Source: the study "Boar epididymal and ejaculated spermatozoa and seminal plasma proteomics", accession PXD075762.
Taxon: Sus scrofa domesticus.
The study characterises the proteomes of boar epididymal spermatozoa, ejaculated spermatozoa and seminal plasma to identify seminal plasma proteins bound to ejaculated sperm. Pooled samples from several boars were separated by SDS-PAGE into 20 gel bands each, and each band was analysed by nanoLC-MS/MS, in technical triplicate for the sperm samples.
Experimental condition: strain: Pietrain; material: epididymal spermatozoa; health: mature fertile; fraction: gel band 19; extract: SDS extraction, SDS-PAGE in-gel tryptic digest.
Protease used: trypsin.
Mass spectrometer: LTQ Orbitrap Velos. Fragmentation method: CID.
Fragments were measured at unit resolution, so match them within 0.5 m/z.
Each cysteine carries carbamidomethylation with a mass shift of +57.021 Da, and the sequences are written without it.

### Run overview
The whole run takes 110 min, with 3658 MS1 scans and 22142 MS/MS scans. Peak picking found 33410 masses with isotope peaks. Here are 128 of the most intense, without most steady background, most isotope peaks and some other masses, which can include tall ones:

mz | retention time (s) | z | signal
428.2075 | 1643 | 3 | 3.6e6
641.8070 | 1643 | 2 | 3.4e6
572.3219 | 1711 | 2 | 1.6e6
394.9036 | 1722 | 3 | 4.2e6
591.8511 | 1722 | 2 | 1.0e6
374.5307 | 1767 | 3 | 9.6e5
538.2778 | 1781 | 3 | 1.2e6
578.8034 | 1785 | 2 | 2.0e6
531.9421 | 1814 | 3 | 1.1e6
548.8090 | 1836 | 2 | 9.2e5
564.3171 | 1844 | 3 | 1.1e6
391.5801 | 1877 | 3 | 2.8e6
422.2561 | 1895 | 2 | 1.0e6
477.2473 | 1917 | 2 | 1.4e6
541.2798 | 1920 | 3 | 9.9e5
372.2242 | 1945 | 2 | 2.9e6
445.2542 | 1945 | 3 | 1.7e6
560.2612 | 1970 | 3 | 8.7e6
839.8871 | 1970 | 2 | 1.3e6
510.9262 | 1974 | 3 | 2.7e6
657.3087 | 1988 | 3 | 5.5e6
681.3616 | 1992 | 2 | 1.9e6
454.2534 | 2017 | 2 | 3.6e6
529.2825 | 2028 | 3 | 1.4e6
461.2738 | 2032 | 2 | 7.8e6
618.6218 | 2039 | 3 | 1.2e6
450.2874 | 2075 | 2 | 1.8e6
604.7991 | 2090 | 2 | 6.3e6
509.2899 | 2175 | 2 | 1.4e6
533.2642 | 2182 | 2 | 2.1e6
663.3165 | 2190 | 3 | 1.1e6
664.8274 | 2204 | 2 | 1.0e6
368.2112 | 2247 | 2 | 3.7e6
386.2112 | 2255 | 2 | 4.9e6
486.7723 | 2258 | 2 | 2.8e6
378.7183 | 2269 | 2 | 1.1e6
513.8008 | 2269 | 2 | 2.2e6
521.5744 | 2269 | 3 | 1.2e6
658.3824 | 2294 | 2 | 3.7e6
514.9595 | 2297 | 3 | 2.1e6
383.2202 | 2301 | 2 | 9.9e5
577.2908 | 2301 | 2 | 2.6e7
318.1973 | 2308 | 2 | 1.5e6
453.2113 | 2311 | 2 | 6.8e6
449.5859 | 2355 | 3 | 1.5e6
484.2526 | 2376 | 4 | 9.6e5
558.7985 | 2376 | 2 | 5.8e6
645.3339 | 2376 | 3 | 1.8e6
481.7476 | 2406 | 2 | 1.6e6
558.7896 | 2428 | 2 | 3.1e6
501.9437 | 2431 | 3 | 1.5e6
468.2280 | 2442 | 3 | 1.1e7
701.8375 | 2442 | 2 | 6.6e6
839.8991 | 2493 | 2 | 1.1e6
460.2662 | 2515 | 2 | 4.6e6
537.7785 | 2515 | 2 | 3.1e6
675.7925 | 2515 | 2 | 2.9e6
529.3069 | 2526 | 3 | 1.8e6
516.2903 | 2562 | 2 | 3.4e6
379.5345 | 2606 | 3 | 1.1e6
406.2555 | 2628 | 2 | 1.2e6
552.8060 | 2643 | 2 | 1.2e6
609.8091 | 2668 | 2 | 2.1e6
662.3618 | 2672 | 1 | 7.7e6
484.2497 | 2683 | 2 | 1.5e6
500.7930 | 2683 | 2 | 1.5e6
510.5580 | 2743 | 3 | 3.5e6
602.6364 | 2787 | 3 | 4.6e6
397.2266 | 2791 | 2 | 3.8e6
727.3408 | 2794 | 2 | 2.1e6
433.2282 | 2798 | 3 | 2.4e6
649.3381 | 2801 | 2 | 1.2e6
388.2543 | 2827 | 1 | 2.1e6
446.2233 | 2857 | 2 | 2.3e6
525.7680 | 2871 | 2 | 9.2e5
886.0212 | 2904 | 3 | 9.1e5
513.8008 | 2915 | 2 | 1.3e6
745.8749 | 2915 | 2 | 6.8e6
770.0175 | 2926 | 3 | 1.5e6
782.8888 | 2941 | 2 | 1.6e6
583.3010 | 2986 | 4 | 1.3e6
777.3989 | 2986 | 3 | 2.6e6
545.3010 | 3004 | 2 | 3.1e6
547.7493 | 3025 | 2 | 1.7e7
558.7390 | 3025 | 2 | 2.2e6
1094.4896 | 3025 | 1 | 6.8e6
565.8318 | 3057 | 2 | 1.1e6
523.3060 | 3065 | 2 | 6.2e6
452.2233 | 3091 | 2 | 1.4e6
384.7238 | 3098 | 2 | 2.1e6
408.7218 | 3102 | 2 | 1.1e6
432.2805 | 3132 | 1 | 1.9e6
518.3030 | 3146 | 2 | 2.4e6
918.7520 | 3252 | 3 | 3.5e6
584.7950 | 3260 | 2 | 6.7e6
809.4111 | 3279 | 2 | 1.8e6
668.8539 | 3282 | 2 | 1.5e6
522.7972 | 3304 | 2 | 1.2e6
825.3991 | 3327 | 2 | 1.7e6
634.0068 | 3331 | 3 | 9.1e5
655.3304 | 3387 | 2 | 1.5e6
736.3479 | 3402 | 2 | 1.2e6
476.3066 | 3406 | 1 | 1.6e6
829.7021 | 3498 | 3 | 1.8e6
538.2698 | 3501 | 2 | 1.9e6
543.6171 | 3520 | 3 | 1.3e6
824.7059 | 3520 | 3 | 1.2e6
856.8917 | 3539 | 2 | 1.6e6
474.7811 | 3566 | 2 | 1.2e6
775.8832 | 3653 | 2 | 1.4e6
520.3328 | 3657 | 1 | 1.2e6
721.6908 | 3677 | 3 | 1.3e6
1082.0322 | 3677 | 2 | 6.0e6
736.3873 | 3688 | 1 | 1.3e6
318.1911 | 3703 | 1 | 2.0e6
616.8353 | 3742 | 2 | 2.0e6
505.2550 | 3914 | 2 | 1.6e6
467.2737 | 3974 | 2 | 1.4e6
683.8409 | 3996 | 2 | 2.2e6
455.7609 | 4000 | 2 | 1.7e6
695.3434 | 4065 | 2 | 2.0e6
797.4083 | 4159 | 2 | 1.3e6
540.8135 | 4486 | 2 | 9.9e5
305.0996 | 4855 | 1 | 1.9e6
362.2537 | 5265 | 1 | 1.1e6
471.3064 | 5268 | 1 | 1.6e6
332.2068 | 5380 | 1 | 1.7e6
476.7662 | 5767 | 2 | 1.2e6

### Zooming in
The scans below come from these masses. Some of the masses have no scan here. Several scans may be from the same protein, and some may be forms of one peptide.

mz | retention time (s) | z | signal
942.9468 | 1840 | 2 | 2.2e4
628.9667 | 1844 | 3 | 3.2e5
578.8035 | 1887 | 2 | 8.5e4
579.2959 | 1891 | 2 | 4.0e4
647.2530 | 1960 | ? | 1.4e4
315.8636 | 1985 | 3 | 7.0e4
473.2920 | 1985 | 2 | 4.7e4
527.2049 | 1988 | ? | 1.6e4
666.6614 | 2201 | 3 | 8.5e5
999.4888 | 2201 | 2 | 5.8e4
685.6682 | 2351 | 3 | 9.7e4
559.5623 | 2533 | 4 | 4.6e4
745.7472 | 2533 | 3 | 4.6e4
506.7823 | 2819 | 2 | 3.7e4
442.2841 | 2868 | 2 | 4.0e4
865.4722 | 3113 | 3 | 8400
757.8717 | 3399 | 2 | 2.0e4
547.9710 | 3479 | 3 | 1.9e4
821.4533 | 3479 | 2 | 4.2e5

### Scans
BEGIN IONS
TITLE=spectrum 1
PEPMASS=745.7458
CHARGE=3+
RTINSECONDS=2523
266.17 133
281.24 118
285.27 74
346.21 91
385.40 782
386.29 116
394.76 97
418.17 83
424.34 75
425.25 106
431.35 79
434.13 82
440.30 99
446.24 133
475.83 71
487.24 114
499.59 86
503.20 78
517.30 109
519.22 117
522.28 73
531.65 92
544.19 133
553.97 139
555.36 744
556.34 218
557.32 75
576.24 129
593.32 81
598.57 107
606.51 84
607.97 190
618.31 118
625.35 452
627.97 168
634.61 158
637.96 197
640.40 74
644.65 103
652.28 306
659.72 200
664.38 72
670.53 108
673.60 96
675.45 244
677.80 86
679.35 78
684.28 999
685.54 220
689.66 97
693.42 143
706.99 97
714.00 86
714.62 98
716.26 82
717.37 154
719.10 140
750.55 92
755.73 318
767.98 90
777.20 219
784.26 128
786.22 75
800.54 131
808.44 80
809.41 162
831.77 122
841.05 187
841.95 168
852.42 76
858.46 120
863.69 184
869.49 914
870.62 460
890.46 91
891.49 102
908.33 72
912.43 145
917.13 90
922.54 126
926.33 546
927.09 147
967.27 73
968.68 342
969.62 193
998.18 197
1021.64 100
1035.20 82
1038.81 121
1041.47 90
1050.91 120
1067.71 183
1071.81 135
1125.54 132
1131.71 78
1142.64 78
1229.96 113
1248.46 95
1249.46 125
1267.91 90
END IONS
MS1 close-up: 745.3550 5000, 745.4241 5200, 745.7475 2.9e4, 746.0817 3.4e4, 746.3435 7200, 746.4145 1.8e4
Fragment ions: 385.40 = y3 | 555.36 = y5 | 755.73 = y7 | 869.49 = y8 | 968.68 = y9 | 1067.71 = y10 | 607.97 = y11^2+ | 750.55 = b7 | 863.69 = b8 | 1021.64 = b10 | 1267.91 = b12 | 634.61 = b12^2+ | 841.05 = b16^2+ | 926.33 = b18^2+ | 852.42 = y8-17 | 625.35 = b12-18^2+ | 684.28 = b13^2+ or y6 | 386.29 = y3 isotope | 556.34 = y5 isotope | 870.62 = y8 isotope | 969.62 = y9 isotope
Proposed peptide: IQSHKGVIGTM[Oxidation]VVNAEGIPIR
Probability: 99%

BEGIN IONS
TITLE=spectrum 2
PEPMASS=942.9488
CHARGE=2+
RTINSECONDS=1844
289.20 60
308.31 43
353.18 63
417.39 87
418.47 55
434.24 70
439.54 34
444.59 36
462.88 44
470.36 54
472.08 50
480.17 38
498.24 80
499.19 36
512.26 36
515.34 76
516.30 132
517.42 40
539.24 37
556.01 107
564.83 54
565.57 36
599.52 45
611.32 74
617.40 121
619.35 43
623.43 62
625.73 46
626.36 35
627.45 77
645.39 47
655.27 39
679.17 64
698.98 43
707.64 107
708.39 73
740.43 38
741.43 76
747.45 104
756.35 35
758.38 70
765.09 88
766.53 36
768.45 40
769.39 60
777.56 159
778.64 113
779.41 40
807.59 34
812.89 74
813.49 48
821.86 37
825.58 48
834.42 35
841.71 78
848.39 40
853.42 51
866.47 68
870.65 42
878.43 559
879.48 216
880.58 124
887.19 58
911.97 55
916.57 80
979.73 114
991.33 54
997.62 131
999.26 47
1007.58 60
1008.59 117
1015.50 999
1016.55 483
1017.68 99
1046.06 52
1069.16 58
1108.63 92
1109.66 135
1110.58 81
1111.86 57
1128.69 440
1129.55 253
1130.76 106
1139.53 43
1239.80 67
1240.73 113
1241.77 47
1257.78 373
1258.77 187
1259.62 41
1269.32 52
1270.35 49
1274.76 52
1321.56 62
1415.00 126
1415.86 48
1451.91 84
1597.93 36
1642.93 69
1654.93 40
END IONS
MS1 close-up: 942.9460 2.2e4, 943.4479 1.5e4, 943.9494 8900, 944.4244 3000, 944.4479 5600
Fragment ions: 289.20 = y3 | 417.39 = y4 | 516.30 = y5 | 617.40 = y6 | 777.56 = y7 | 878.43 = y8 | 1015.50 = y9 | 1128.69 = y10 | 1257.78 = y11 | 707.64 = y13^2+ | 765.09 = y14^2+ | 1642.93 = y15 | 870.65 = b8 | 1007.58 = b9 | 1108.63 = b10 | 997.62 = y9-18 | 556.01 = y10-18^2+ | 1239.80 = y11-18 | 512.26 = b5-17 | 611.32 = b6-17 | 740.43 = b7-17 | 853.42 = b8-17 | 1451.91 = b13-17 | 1240.73 = y11-17 or a11 | 517.42 = y5 isotope | 879.48 = y8 isotope | 1016.55 = y9 isotope | 1129.55 = y10 isotope | 1258.77 = y11 isotope
Proposed peptide: IENDGVEIHTCTVQGGR
Probability: 99%

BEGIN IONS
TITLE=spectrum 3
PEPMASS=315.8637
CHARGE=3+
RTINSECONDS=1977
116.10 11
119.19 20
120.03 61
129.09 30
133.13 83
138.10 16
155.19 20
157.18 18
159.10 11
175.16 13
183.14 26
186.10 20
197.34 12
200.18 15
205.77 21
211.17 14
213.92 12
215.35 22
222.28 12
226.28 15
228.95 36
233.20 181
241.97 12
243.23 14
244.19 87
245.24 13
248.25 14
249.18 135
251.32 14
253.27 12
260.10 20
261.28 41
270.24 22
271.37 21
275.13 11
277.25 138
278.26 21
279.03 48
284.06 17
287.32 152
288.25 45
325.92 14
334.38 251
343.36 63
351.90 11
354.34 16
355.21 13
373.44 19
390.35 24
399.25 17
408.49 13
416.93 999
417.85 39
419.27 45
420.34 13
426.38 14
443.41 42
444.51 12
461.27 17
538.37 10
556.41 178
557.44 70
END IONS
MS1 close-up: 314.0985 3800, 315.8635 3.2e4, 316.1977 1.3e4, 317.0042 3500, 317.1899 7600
Fragment ions: 244.19 = y2 | 443.41 = y4 | 556.41 = y5 | 416.93 = y7^2+ | 261.28 = b2 | 390.35 = b3 | 334.38 = y6-18^2+ | 233.20 = a2 | 120.03 = F immonium | 444.51 = y4 isotope | 557.44 = y5 isotope
Proposed peptide: LFELAKPK
Probability: 99%

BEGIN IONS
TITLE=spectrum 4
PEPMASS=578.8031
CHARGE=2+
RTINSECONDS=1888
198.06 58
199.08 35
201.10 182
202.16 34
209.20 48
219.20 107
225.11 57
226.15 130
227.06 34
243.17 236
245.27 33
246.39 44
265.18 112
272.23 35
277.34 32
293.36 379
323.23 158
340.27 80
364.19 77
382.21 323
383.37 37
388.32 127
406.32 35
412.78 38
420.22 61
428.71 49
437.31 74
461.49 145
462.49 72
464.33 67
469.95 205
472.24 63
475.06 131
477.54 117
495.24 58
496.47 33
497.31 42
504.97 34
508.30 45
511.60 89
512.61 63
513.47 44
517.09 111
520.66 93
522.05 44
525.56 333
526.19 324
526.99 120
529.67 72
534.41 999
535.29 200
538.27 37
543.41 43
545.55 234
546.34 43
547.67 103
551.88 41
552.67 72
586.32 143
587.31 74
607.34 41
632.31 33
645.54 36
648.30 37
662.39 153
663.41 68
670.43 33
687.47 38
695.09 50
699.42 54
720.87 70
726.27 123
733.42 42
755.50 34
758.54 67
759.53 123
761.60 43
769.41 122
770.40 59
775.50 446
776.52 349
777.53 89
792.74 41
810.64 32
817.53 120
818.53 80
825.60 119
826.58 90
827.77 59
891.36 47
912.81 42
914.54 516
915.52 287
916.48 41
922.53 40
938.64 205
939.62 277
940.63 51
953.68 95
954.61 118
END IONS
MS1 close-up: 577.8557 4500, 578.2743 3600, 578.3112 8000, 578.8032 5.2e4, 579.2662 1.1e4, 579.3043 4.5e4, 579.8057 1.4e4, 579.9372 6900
Fragment ions: 219.20 = y2 | 382.21 = y3 | 495.24 = y4 | 817.53 = y7 | 914.54 = y8 | 243.17 = b2 | 340.27 = b3 | 437.31 = b4 | 534.41 = b5 | 662.39 = b6 | 775.50 = b7 | 388.32 = b7^2+ | 938.64 = b8 | 469.95 = b8^2+ | 201.10 = y2-18 | 364.19 = y3-18 | 225.11 = b2-18 | 226.15 = b2-17 | 323.23 = b3-17 | 420.22 = b4-17 | 758.54 = b7-17 | 383.37 = y3 isotope | 535.29 = b5 isotope | 663.41 = b6 isotope | 818.53 = y7 isotope | 915.52 = y8 isotope
Proposed peptide: KNPPPQIYEA
Probability: 99%

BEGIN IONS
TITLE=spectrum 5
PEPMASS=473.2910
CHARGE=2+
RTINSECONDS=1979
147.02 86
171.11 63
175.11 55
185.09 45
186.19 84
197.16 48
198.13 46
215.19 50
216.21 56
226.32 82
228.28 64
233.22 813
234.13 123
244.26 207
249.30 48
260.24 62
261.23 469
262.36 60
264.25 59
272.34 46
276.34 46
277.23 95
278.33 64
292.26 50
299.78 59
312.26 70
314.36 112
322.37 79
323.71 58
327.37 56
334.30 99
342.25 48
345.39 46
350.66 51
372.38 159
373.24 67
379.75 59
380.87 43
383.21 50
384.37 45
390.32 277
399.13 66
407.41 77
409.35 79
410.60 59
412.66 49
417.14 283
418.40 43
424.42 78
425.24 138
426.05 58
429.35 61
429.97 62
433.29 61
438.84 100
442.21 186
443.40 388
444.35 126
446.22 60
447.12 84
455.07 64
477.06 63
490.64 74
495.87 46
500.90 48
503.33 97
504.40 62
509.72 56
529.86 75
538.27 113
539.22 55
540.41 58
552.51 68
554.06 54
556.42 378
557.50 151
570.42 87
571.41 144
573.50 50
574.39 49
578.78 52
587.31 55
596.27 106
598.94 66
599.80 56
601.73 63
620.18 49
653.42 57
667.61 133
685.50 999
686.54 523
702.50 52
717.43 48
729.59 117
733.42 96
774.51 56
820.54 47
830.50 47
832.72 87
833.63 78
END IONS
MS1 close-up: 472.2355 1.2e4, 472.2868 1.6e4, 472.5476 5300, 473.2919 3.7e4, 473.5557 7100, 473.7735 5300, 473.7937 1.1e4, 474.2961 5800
Same neutral mass as scan 3, at another charge and at about the same time. The peaks in common include that scan's b2, b3, y2, y4 and y5.
Fragment ions: 244.26 = y2 | 372.38 = y3 | 443.40 = y4 | 556.42 = y5 | 685.50 = y6 | 261.23 = b2 | 390.32 = b3 | 503.33 = b4 | 702.50 = b6 | 226.32 = y2-18 | 233.22 = a2 | 444.35 = y4 isotope | 557.50 = y5 isotope | 686.54 = y6 isotope
Proposed peptide: LFELAKPK
Probability: 99%

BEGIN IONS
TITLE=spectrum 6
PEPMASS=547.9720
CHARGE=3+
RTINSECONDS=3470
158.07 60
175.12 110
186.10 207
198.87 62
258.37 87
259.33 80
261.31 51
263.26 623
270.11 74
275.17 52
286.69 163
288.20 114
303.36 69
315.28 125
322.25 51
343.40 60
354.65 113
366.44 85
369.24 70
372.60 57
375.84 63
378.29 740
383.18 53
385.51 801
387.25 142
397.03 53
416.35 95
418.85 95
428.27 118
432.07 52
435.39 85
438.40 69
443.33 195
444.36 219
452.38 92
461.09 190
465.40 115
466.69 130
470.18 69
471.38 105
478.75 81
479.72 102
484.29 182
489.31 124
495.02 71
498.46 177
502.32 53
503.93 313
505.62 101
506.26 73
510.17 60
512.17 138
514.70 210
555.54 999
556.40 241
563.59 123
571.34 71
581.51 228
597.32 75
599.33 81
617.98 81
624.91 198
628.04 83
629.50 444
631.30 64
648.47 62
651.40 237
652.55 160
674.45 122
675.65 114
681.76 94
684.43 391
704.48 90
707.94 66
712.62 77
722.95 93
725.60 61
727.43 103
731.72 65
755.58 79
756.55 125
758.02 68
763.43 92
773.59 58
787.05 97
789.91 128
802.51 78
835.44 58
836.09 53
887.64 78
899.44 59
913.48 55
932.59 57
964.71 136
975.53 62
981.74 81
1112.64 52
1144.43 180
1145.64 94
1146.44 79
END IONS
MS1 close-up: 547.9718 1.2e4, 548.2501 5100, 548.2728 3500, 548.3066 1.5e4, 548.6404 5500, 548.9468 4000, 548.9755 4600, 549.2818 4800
Against scan 1, the neutral mass is about 593.32 Da lighter. Shared peaks include that scan's y3, y5 and y7. Moved by the same mass, divided by the ion's charge: scan 1's b10 to 428.27 (b5 here), b12 to 674.45 (b7 here), b18^2+ to 629.50 (b13^2+ here).
Fragment ions: 175.12 = y1 | 288.20 = y2 | 385.51 = y3 | 498.46 = y4 | 555.54 = y5 | 684.43 = y6 | 755.58 = y7 | 428.27 = b5 | 674.45 = b7 | 773.59 = b8 | 387.25 = b8^2+ | 887.64 = b9 | 444.36 = b9^2+ | 479.72 = b10^2+ | 629.50 = b13^2+ | 378.29 = b8-18^2+ or y7^2+ | 435.39 = y8^2+ or b9-18^2+ | 556.40 = y5 isotope
Proposed peptide: GVIGTM[Oxidation]VVNAEGIPIR
Probability: 99%

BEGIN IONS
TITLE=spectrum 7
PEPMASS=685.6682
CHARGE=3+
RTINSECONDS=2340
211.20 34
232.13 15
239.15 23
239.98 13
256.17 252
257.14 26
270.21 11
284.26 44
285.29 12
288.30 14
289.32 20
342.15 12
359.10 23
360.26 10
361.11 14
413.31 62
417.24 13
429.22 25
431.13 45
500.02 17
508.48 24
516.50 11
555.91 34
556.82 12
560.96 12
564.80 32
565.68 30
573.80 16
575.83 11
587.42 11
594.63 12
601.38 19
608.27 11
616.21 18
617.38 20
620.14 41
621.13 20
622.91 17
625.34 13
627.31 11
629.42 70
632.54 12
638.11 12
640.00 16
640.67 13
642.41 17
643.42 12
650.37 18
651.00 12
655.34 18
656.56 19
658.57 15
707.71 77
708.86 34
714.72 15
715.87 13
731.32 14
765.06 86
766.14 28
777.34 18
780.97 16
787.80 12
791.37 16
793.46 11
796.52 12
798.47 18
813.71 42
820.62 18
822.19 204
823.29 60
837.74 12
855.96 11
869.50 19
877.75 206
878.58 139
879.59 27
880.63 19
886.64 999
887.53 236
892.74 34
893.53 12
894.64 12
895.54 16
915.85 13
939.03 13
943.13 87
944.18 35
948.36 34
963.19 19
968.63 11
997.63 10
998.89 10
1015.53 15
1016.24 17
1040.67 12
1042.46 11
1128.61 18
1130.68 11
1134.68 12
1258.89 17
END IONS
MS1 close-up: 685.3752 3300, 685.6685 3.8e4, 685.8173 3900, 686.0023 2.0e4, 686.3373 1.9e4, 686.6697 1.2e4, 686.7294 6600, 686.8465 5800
Against scan 2, this peptide measures about 170.10 Da heavier. Recurring here: scan 2's y3, y13^2+ and y14^2+.
Fragment ions: 289.32 = y3 | 508.48 = y9^2+ | 564.80 = y10^2+ | 629.42 = y11^2+ | 707.71 = y13^2+ | 765.06 = y14^2+ | 822.19 = y15^2+ | 886.64 = y16^2+ | 943.13 = y17^2+ | 284.26 = b3 | 413.31 = b4 | 555.91 = y10-18^2+ | 877.75 = y16-18^2+ | 256.17 = a3
Proposed peptide: GLIENDGVEIHTCTVQGGR
Probability: 99%

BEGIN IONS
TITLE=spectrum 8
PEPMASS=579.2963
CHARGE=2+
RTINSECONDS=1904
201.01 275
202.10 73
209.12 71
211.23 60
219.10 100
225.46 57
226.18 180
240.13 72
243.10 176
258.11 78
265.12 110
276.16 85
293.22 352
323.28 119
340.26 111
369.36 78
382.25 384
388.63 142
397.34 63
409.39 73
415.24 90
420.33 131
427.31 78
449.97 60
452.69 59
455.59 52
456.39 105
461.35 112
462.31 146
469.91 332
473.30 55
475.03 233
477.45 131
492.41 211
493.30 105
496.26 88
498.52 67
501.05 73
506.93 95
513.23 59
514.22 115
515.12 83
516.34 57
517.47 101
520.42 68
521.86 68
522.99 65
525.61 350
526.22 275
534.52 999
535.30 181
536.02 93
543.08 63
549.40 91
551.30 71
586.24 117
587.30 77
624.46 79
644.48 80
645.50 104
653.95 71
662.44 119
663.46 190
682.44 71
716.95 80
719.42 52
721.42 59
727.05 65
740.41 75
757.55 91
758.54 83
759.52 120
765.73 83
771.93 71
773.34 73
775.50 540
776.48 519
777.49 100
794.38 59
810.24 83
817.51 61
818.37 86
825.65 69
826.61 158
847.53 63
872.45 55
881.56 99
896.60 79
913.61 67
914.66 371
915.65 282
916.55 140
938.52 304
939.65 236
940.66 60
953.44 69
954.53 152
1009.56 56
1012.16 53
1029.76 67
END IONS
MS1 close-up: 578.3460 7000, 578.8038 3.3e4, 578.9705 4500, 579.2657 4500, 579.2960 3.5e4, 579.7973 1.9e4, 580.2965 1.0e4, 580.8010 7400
Fragment ions: 219.10 = y2 | 382.25 = y3 | 624.46 = y5 | 721.42 = y6 | 818.37 = y7 | 243.10 = b2 | 340.26 = b3 | 534.52 = b5 | 663.46 = b6 | 226.18 = b2-17 | 323.28 = b3-17 | 420.33 = b4-17 | 517.47 = b5-17 | 645.50 = b6-18 | 759.52 = b7-17 | 409.39 = a4
Proposed peptide: KNPPPQ[Deamidated]IYEA
Probability: 45%
Competing matches: KN[Deamidated]PPPQIYEA (confidence 30%); anything else (confidence 25%)
The fragments leave the site open.

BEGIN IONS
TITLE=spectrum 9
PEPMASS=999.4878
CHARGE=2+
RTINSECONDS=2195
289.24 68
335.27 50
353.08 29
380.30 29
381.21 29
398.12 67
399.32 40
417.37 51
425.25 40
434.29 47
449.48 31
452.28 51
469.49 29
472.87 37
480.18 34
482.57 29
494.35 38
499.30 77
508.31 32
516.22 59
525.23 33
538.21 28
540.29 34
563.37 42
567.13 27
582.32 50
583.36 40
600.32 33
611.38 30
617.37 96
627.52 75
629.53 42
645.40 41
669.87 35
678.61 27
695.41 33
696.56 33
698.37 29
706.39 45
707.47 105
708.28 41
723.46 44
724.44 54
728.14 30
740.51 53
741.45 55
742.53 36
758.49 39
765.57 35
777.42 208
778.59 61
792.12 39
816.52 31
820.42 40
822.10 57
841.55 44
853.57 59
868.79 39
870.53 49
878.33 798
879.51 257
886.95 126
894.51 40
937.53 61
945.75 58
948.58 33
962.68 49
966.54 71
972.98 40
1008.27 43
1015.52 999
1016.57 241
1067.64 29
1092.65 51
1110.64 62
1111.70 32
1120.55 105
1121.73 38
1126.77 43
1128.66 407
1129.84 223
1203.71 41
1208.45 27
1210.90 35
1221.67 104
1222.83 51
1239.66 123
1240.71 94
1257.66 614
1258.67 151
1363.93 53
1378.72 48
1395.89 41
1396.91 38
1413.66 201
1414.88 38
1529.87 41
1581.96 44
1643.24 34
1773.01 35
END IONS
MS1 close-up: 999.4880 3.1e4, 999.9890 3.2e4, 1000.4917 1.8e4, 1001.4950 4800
Relative to scan 7, the neutral mass is about 57.02 Da lighter. Recurring here: scan 7's y3, y9^2+ and y13^2+.
Fragment ions: 289.24 = y3 | 417.37 = y4 | 617.37 = y6 | 777.42 = y7 | 878.33 = y8 | 1015.52 = y9 | 508.31 = y9^2+ | 1128.66 = y10 | 1257.66 = y11 | 1413.66 = y13 | 707.47 = y13^2+ | 741.45 = b7 | 870.53 = b8 | 1120.55 = b10 | 1221.67 = b11 | 600.32 = y6-17 | 1110.64 = y10-18 | 1239.66 = y11-18 | 452.28 = b4-18 | 723.46 = b7-18 | 724.44 = b7-17 | 853.57 = b8-17 | 966.54 = b9-17 | 1203.71 = b11-18 | 1092.65 = a10 | 778.59 = y7 isotope | 879.51 = y8 isotope | 1016.57 = y9 isotope | 1111.70 = y10-18 isotope | 1121.73 = b10 isotope | 1129.84 = y10 isotope | 1222.83 = b11 isotope | 1240.71 = y11-18 isotope | 1258.67 = y11 isotope
Proposed peptide: LIENDGVEIHTCTVQGGR
Probability: 99%

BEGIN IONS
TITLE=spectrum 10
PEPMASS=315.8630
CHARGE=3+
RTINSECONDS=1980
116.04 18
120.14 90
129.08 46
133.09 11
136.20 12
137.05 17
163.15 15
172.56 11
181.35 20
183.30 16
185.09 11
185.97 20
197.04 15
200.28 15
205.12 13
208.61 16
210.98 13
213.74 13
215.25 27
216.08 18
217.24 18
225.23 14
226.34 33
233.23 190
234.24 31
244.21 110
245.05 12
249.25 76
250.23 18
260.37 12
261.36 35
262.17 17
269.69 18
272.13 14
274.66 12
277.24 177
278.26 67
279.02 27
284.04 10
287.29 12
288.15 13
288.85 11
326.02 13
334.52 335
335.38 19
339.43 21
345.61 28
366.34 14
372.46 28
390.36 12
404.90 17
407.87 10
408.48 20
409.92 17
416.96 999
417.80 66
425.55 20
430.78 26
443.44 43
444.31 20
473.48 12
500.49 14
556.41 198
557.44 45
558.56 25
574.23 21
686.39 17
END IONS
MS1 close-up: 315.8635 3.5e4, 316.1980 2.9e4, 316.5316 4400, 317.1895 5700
The same neutral mass as scan 5, in a different charge state and at about the same time. The peaks in common include that scan's b2, y2, y4 and y5.
Fragment ions: 244.21 = y2 | 443.44 = y4 | 556.41 = y5 | 416.96 = y7^2+ | 261.36 = b2 | 574.23 = b5 | 129.08 = y1-18 | 334.52 = y6-18^2+ | 233.23 = a2 | 120.14 = F immonium | 557.44 = y5 isotope
Proposed peptide: LFELAKPK
Probability: 98%

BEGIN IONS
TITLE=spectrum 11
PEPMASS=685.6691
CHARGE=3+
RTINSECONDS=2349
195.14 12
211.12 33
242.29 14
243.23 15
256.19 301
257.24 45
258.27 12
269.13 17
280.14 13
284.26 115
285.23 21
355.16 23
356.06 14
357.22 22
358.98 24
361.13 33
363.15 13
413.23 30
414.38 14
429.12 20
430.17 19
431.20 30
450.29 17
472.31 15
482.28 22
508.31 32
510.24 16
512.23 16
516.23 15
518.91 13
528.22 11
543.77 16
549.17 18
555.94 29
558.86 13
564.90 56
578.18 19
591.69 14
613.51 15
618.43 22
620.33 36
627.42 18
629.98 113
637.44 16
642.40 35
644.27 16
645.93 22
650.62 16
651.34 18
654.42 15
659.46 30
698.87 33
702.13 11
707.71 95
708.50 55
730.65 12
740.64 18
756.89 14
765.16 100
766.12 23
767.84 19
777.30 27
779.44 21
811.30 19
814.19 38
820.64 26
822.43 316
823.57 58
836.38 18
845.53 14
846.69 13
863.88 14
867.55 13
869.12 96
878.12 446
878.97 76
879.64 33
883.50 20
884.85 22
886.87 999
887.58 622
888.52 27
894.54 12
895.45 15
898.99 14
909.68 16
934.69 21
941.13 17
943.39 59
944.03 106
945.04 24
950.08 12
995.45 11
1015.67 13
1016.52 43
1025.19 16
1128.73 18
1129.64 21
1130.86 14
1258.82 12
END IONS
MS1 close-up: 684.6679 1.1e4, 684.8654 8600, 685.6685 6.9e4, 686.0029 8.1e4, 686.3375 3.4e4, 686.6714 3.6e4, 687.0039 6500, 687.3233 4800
Same precursor as scan 7 and at about the same time. The peaks in common include that scan's b3, b4, y9^2+, y10^2+, y13^2+, y14^2+ and y16^2+.
Fragment ions: 777.30 = y7 | 878.12 = y8 | 508.31 = y9^2+ | 564.90 = y10^2+ | 707.71 = y13^2+ | 765.16 = y14^2+ | 886.87 = y16^2+ | 284.26 = b3 | 413.23 = b4 | 642.40 = b6 | 256.19 = a3 | 878.97 = y8 isotope
Proposed peptide: GLIENDGVEIHTCTVQGGR
Probability: 99%

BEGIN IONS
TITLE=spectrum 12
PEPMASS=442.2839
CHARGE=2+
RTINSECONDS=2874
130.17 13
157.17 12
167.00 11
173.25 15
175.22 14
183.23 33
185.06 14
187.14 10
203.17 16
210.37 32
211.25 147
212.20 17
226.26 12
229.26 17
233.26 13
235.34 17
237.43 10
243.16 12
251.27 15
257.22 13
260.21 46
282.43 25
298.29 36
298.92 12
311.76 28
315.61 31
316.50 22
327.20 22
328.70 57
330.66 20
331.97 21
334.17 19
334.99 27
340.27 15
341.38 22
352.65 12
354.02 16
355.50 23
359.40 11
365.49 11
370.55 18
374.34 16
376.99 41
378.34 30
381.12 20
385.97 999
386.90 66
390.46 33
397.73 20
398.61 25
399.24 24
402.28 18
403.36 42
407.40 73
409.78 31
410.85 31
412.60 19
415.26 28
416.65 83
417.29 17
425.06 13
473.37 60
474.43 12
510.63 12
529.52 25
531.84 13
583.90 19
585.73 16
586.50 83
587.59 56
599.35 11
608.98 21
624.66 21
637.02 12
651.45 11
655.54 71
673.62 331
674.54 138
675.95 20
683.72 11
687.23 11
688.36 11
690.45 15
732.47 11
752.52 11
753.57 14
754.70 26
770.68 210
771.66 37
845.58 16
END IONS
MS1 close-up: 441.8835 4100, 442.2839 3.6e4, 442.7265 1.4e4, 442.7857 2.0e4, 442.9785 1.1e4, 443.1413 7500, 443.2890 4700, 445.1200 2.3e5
Fragment ions: 260.21 = y2 | 473.37 = y4 | 586.50 = y5 | 673.62 = y6 | 770.68 = y7 | 385.97 = y7^2+ | 211.25 = b2 | 298.29 = b3 | 624.66 = b6 | 655.54 = y6-18 | 183.23 = a2 | 474.43 = y4 isotope | 674.54 = y6 isotope | 771.66 = y7 isotope
Proposed peptide: IPSLVNIK
Probability: 99%

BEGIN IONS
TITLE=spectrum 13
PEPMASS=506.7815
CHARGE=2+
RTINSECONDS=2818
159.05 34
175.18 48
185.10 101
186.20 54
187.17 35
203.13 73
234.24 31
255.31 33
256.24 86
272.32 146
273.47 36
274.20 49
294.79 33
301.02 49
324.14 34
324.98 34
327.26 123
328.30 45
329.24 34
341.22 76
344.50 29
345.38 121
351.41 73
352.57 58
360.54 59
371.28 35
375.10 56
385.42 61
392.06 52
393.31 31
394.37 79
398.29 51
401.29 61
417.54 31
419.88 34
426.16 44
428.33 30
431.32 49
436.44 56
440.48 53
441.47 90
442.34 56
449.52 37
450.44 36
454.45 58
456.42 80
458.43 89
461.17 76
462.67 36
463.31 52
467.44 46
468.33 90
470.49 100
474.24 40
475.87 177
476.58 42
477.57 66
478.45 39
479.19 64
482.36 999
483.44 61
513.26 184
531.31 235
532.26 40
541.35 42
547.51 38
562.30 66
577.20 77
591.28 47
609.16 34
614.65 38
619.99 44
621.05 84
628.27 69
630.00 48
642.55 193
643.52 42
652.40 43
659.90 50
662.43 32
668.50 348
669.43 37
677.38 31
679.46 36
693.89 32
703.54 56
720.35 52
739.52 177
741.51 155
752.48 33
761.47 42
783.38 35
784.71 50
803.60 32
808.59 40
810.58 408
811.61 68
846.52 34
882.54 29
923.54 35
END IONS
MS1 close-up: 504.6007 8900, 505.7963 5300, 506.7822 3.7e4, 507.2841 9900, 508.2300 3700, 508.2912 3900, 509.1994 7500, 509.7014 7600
Fragment ions: 272.32 = y2 | 385.42 = y3 | 482.36 = y4 | 668.50 = y5 | 739.52 = y6 | 810.58 = y7 | 203.13 = b2 | 274.20 = b3 | 345.38 = b4 | 531.31 = b5 | 741.51 = b7 | 185.10 = b2-18 | 256.24 = b3-18 | 327.26 = b4-18 | 513.26 = b5-18 | 483.44 = y4 isotope | 532.26 = b5 isotope | 669.43 = y5 isotope | 811.61 = y7 isotope
Proposed peptide: TTAAWPIPR
Probability: 99%

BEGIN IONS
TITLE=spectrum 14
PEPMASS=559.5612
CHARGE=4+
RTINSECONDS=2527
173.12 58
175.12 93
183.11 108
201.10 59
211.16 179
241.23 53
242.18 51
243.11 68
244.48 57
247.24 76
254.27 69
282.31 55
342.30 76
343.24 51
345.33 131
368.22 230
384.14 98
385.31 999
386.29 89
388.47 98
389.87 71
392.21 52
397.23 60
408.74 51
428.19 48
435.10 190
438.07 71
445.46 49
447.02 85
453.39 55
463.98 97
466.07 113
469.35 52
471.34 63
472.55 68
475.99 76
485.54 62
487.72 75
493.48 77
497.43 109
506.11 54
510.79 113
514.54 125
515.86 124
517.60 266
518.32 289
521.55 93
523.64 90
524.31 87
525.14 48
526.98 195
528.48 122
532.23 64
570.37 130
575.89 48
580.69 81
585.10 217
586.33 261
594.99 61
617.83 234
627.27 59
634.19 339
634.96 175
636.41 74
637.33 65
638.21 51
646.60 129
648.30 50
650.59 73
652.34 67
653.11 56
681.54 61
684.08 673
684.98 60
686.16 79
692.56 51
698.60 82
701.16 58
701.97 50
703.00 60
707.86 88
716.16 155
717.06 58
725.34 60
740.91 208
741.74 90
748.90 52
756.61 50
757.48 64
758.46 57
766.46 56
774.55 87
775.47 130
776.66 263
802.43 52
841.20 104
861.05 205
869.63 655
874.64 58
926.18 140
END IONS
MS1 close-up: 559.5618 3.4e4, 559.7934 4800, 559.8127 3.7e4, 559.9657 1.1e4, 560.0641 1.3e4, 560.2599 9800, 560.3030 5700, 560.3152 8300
Same neutral mass as scan 1, in a different charge state and at about the same time. The peaks in common include that scan's b12^2+, b16^2+, b18^2+ and y3.
Fragment ions: 175.12 = y1 | 385.31 = y3 | 634.19 = b12^2+ | 684.08 = b13^2+ | 740.91 = b14^2+ | 776.66 = b15^2+ | 841.20 = b16^2+ | 926.18 = b18^2+ | 368.22 = y3-17 | 869.63 = y8 or b17^2+ | 386.29 = y3 isotope
Proposed peptide: IQSHKGVIGTM[Oxidation]VVNAEGIPIR
Probability: 98%

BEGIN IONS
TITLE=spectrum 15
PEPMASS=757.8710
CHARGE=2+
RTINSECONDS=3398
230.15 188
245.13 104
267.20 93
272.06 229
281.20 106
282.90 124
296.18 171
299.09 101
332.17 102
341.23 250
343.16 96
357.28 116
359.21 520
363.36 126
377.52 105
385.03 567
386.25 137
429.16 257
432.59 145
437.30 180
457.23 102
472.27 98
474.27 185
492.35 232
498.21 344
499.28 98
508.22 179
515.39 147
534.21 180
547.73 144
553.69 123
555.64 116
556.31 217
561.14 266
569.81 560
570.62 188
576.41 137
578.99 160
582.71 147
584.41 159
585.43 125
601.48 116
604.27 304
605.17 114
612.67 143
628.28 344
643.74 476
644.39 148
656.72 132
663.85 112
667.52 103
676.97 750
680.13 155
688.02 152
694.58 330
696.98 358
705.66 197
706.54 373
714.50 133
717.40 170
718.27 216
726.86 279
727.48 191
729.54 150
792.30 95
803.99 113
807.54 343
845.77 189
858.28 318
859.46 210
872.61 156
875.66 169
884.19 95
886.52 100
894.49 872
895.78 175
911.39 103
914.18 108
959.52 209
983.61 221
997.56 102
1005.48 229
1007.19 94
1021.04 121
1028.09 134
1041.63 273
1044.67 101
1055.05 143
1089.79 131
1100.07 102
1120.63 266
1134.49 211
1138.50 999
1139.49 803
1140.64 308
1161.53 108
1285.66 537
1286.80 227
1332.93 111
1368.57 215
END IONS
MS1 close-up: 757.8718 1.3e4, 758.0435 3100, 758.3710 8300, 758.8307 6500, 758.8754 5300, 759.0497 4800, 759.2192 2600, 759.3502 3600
Fragment ions: 363.36 = y3 | 492.35 = y4 | 706.54 = y6 | 807.54 = y7 | 894.49 = y8 | 1041.63 = y9 | 1138.50 = y10 | 569.81 = y10^2+ | 1285.66 = y11 | 643.74 = y11^2+ | 230.15 = b2 | 474.27 = b4 | 359.21 = b3-18 | 457.23 = b4-17 | 604.27 = b5-17 | 605.17 = b5-17 isotope | 1139.49 = y10 isotope | 1286.80 = y11 isotope
Proposed peptide: QTFPFSTTIESEK
Probability: 99%

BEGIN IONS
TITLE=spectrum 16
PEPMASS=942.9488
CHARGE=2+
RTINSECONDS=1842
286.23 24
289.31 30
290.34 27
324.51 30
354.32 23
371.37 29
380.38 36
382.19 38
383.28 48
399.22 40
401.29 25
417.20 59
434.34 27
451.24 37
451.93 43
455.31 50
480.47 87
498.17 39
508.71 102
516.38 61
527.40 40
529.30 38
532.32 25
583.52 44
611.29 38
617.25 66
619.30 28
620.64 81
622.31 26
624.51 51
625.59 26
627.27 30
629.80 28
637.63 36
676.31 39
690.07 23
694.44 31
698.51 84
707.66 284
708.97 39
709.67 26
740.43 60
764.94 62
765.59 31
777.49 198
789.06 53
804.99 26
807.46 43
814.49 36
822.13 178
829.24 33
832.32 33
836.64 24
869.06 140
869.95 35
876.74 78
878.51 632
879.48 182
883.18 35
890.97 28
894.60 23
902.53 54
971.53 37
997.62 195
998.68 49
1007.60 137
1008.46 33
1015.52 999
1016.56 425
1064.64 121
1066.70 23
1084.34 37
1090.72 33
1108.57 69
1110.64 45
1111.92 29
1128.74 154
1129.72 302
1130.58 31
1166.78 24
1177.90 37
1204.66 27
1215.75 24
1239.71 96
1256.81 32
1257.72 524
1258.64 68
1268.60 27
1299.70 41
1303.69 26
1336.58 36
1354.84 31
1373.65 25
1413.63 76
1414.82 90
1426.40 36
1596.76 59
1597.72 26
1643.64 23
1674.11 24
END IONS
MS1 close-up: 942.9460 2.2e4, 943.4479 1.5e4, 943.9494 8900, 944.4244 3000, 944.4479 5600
Same precursor as scan 2 and at about the same time. The peaks in common include that scan's y5, y7, y8, y9, y10, y11, y13^2+ and y14^2+.
Fragment ions: 289.31 = y3 | 516.38 = y5 | 777.49 = y7 | 878.51 = y8 | 1015.52 = y9 | 508.71 = y9^2+ | 1128.74 = y10 | 1257.72 = y11 | 707.66 = y13^2+ | 764.94 = y14^2+ | 822.13 = y15^2+ | 529.30 = b5 | 1007.60 = b9 | 1108.57 = b10 | 1268.60 = b11 | 1596.76 = b14 | 997.62 = y9-18 | 1110.64 = y10-18 | 1239.71 = y11-18 | 620.64 = y11-18^2+ | 698.51 = y13-18^2+ | 455.31 = b4-17 | 611.29 = b6-17 | 740.43 = b7-17 | 879.48 = y8 isotope | 998.68 = y9-18 isotope | 1008.46 = b9 isotope | 1016.56 = y9 isotope | 1258.64 = y11 isotope | 1597.72 = b14 isotope
Proposed peptide: IENDGVEIHTCTVQGGR
Probability: 99%

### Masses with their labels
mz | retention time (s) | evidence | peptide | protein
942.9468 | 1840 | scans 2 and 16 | IENDGVEIHTCTVQGGR | DEFB136
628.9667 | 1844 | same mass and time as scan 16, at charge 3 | IENDGVEIHTCTVQGGR | DEFB136
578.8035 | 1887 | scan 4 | KNPPPQIYEA | DEFB136
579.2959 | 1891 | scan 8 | KNPPPQ[Deamidated]IYEA (only a guess) | DEFB136, if the peptide is right
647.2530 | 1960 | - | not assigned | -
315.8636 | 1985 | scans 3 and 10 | LFELAKPK | SPMAP2
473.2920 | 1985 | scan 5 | LFELAKPK | SPMAP2
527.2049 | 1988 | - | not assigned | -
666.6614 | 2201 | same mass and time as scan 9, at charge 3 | LIENDGVEIHTCTVQGGR | DEFB136
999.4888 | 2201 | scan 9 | LIENDGVEIHTCTVQGGR | DEFB136
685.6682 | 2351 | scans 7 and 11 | GLIENDGVEIHTCTVQGGR | DEFB136
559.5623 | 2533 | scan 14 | IQSHKGVIGTM[Oxidation]VVNAEGIPIR | DYNLRB2
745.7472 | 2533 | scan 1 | IQSHKGVIGTM[Oxidation]VVNAEGIPIR | DYNLRB2
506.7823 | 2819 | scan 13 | TTAAWPIPR | SPMAP2
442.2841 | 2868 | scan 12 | IPSLVNIK | C15H2orf88
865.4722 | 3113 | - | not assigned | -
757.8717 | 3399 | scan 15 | QTFPFSTTIESEK | C15H2orf88
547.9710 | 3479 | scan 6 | GVIGTM[Oxidation]VVNAEGIPIR | DYNLRB2
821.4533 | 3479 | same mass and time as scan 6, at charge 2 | GVIGTM[Oxidation]VVNAEGIPIR | DYNLRB2

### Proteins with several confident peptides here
- Scans 1, 6 and 14: 2 peptides of Dynein light chain roadblock-type 2 (DYNLRB2, A0A8D0JX90). These scans cover residues 11-31 of its 126 residues.
- Scans 2, 4, 7, 9, 11 and 16: 4 peptides of Defensin beta 136 (DEFB136, A0A8D0J6N0). These scans cover residues 21-39 and 66-75 of its 75 residues. Scan 8 may belong here too.
- Scans 3, 5, 10 and 13: 2 peptides of Testicular haploid expressed gene protein (SPMAP2, A0A4X1VVR5). These scans cover residues 126-133 and 211-219 of its 431 residues.
- Scans 12 and 15: 2 peptides of Small membrane A-kinase anchor protein (C15H2orf88, A0A8D0SAJ7). These scans cover residues 8-20 and 38-45 of its 95 residues.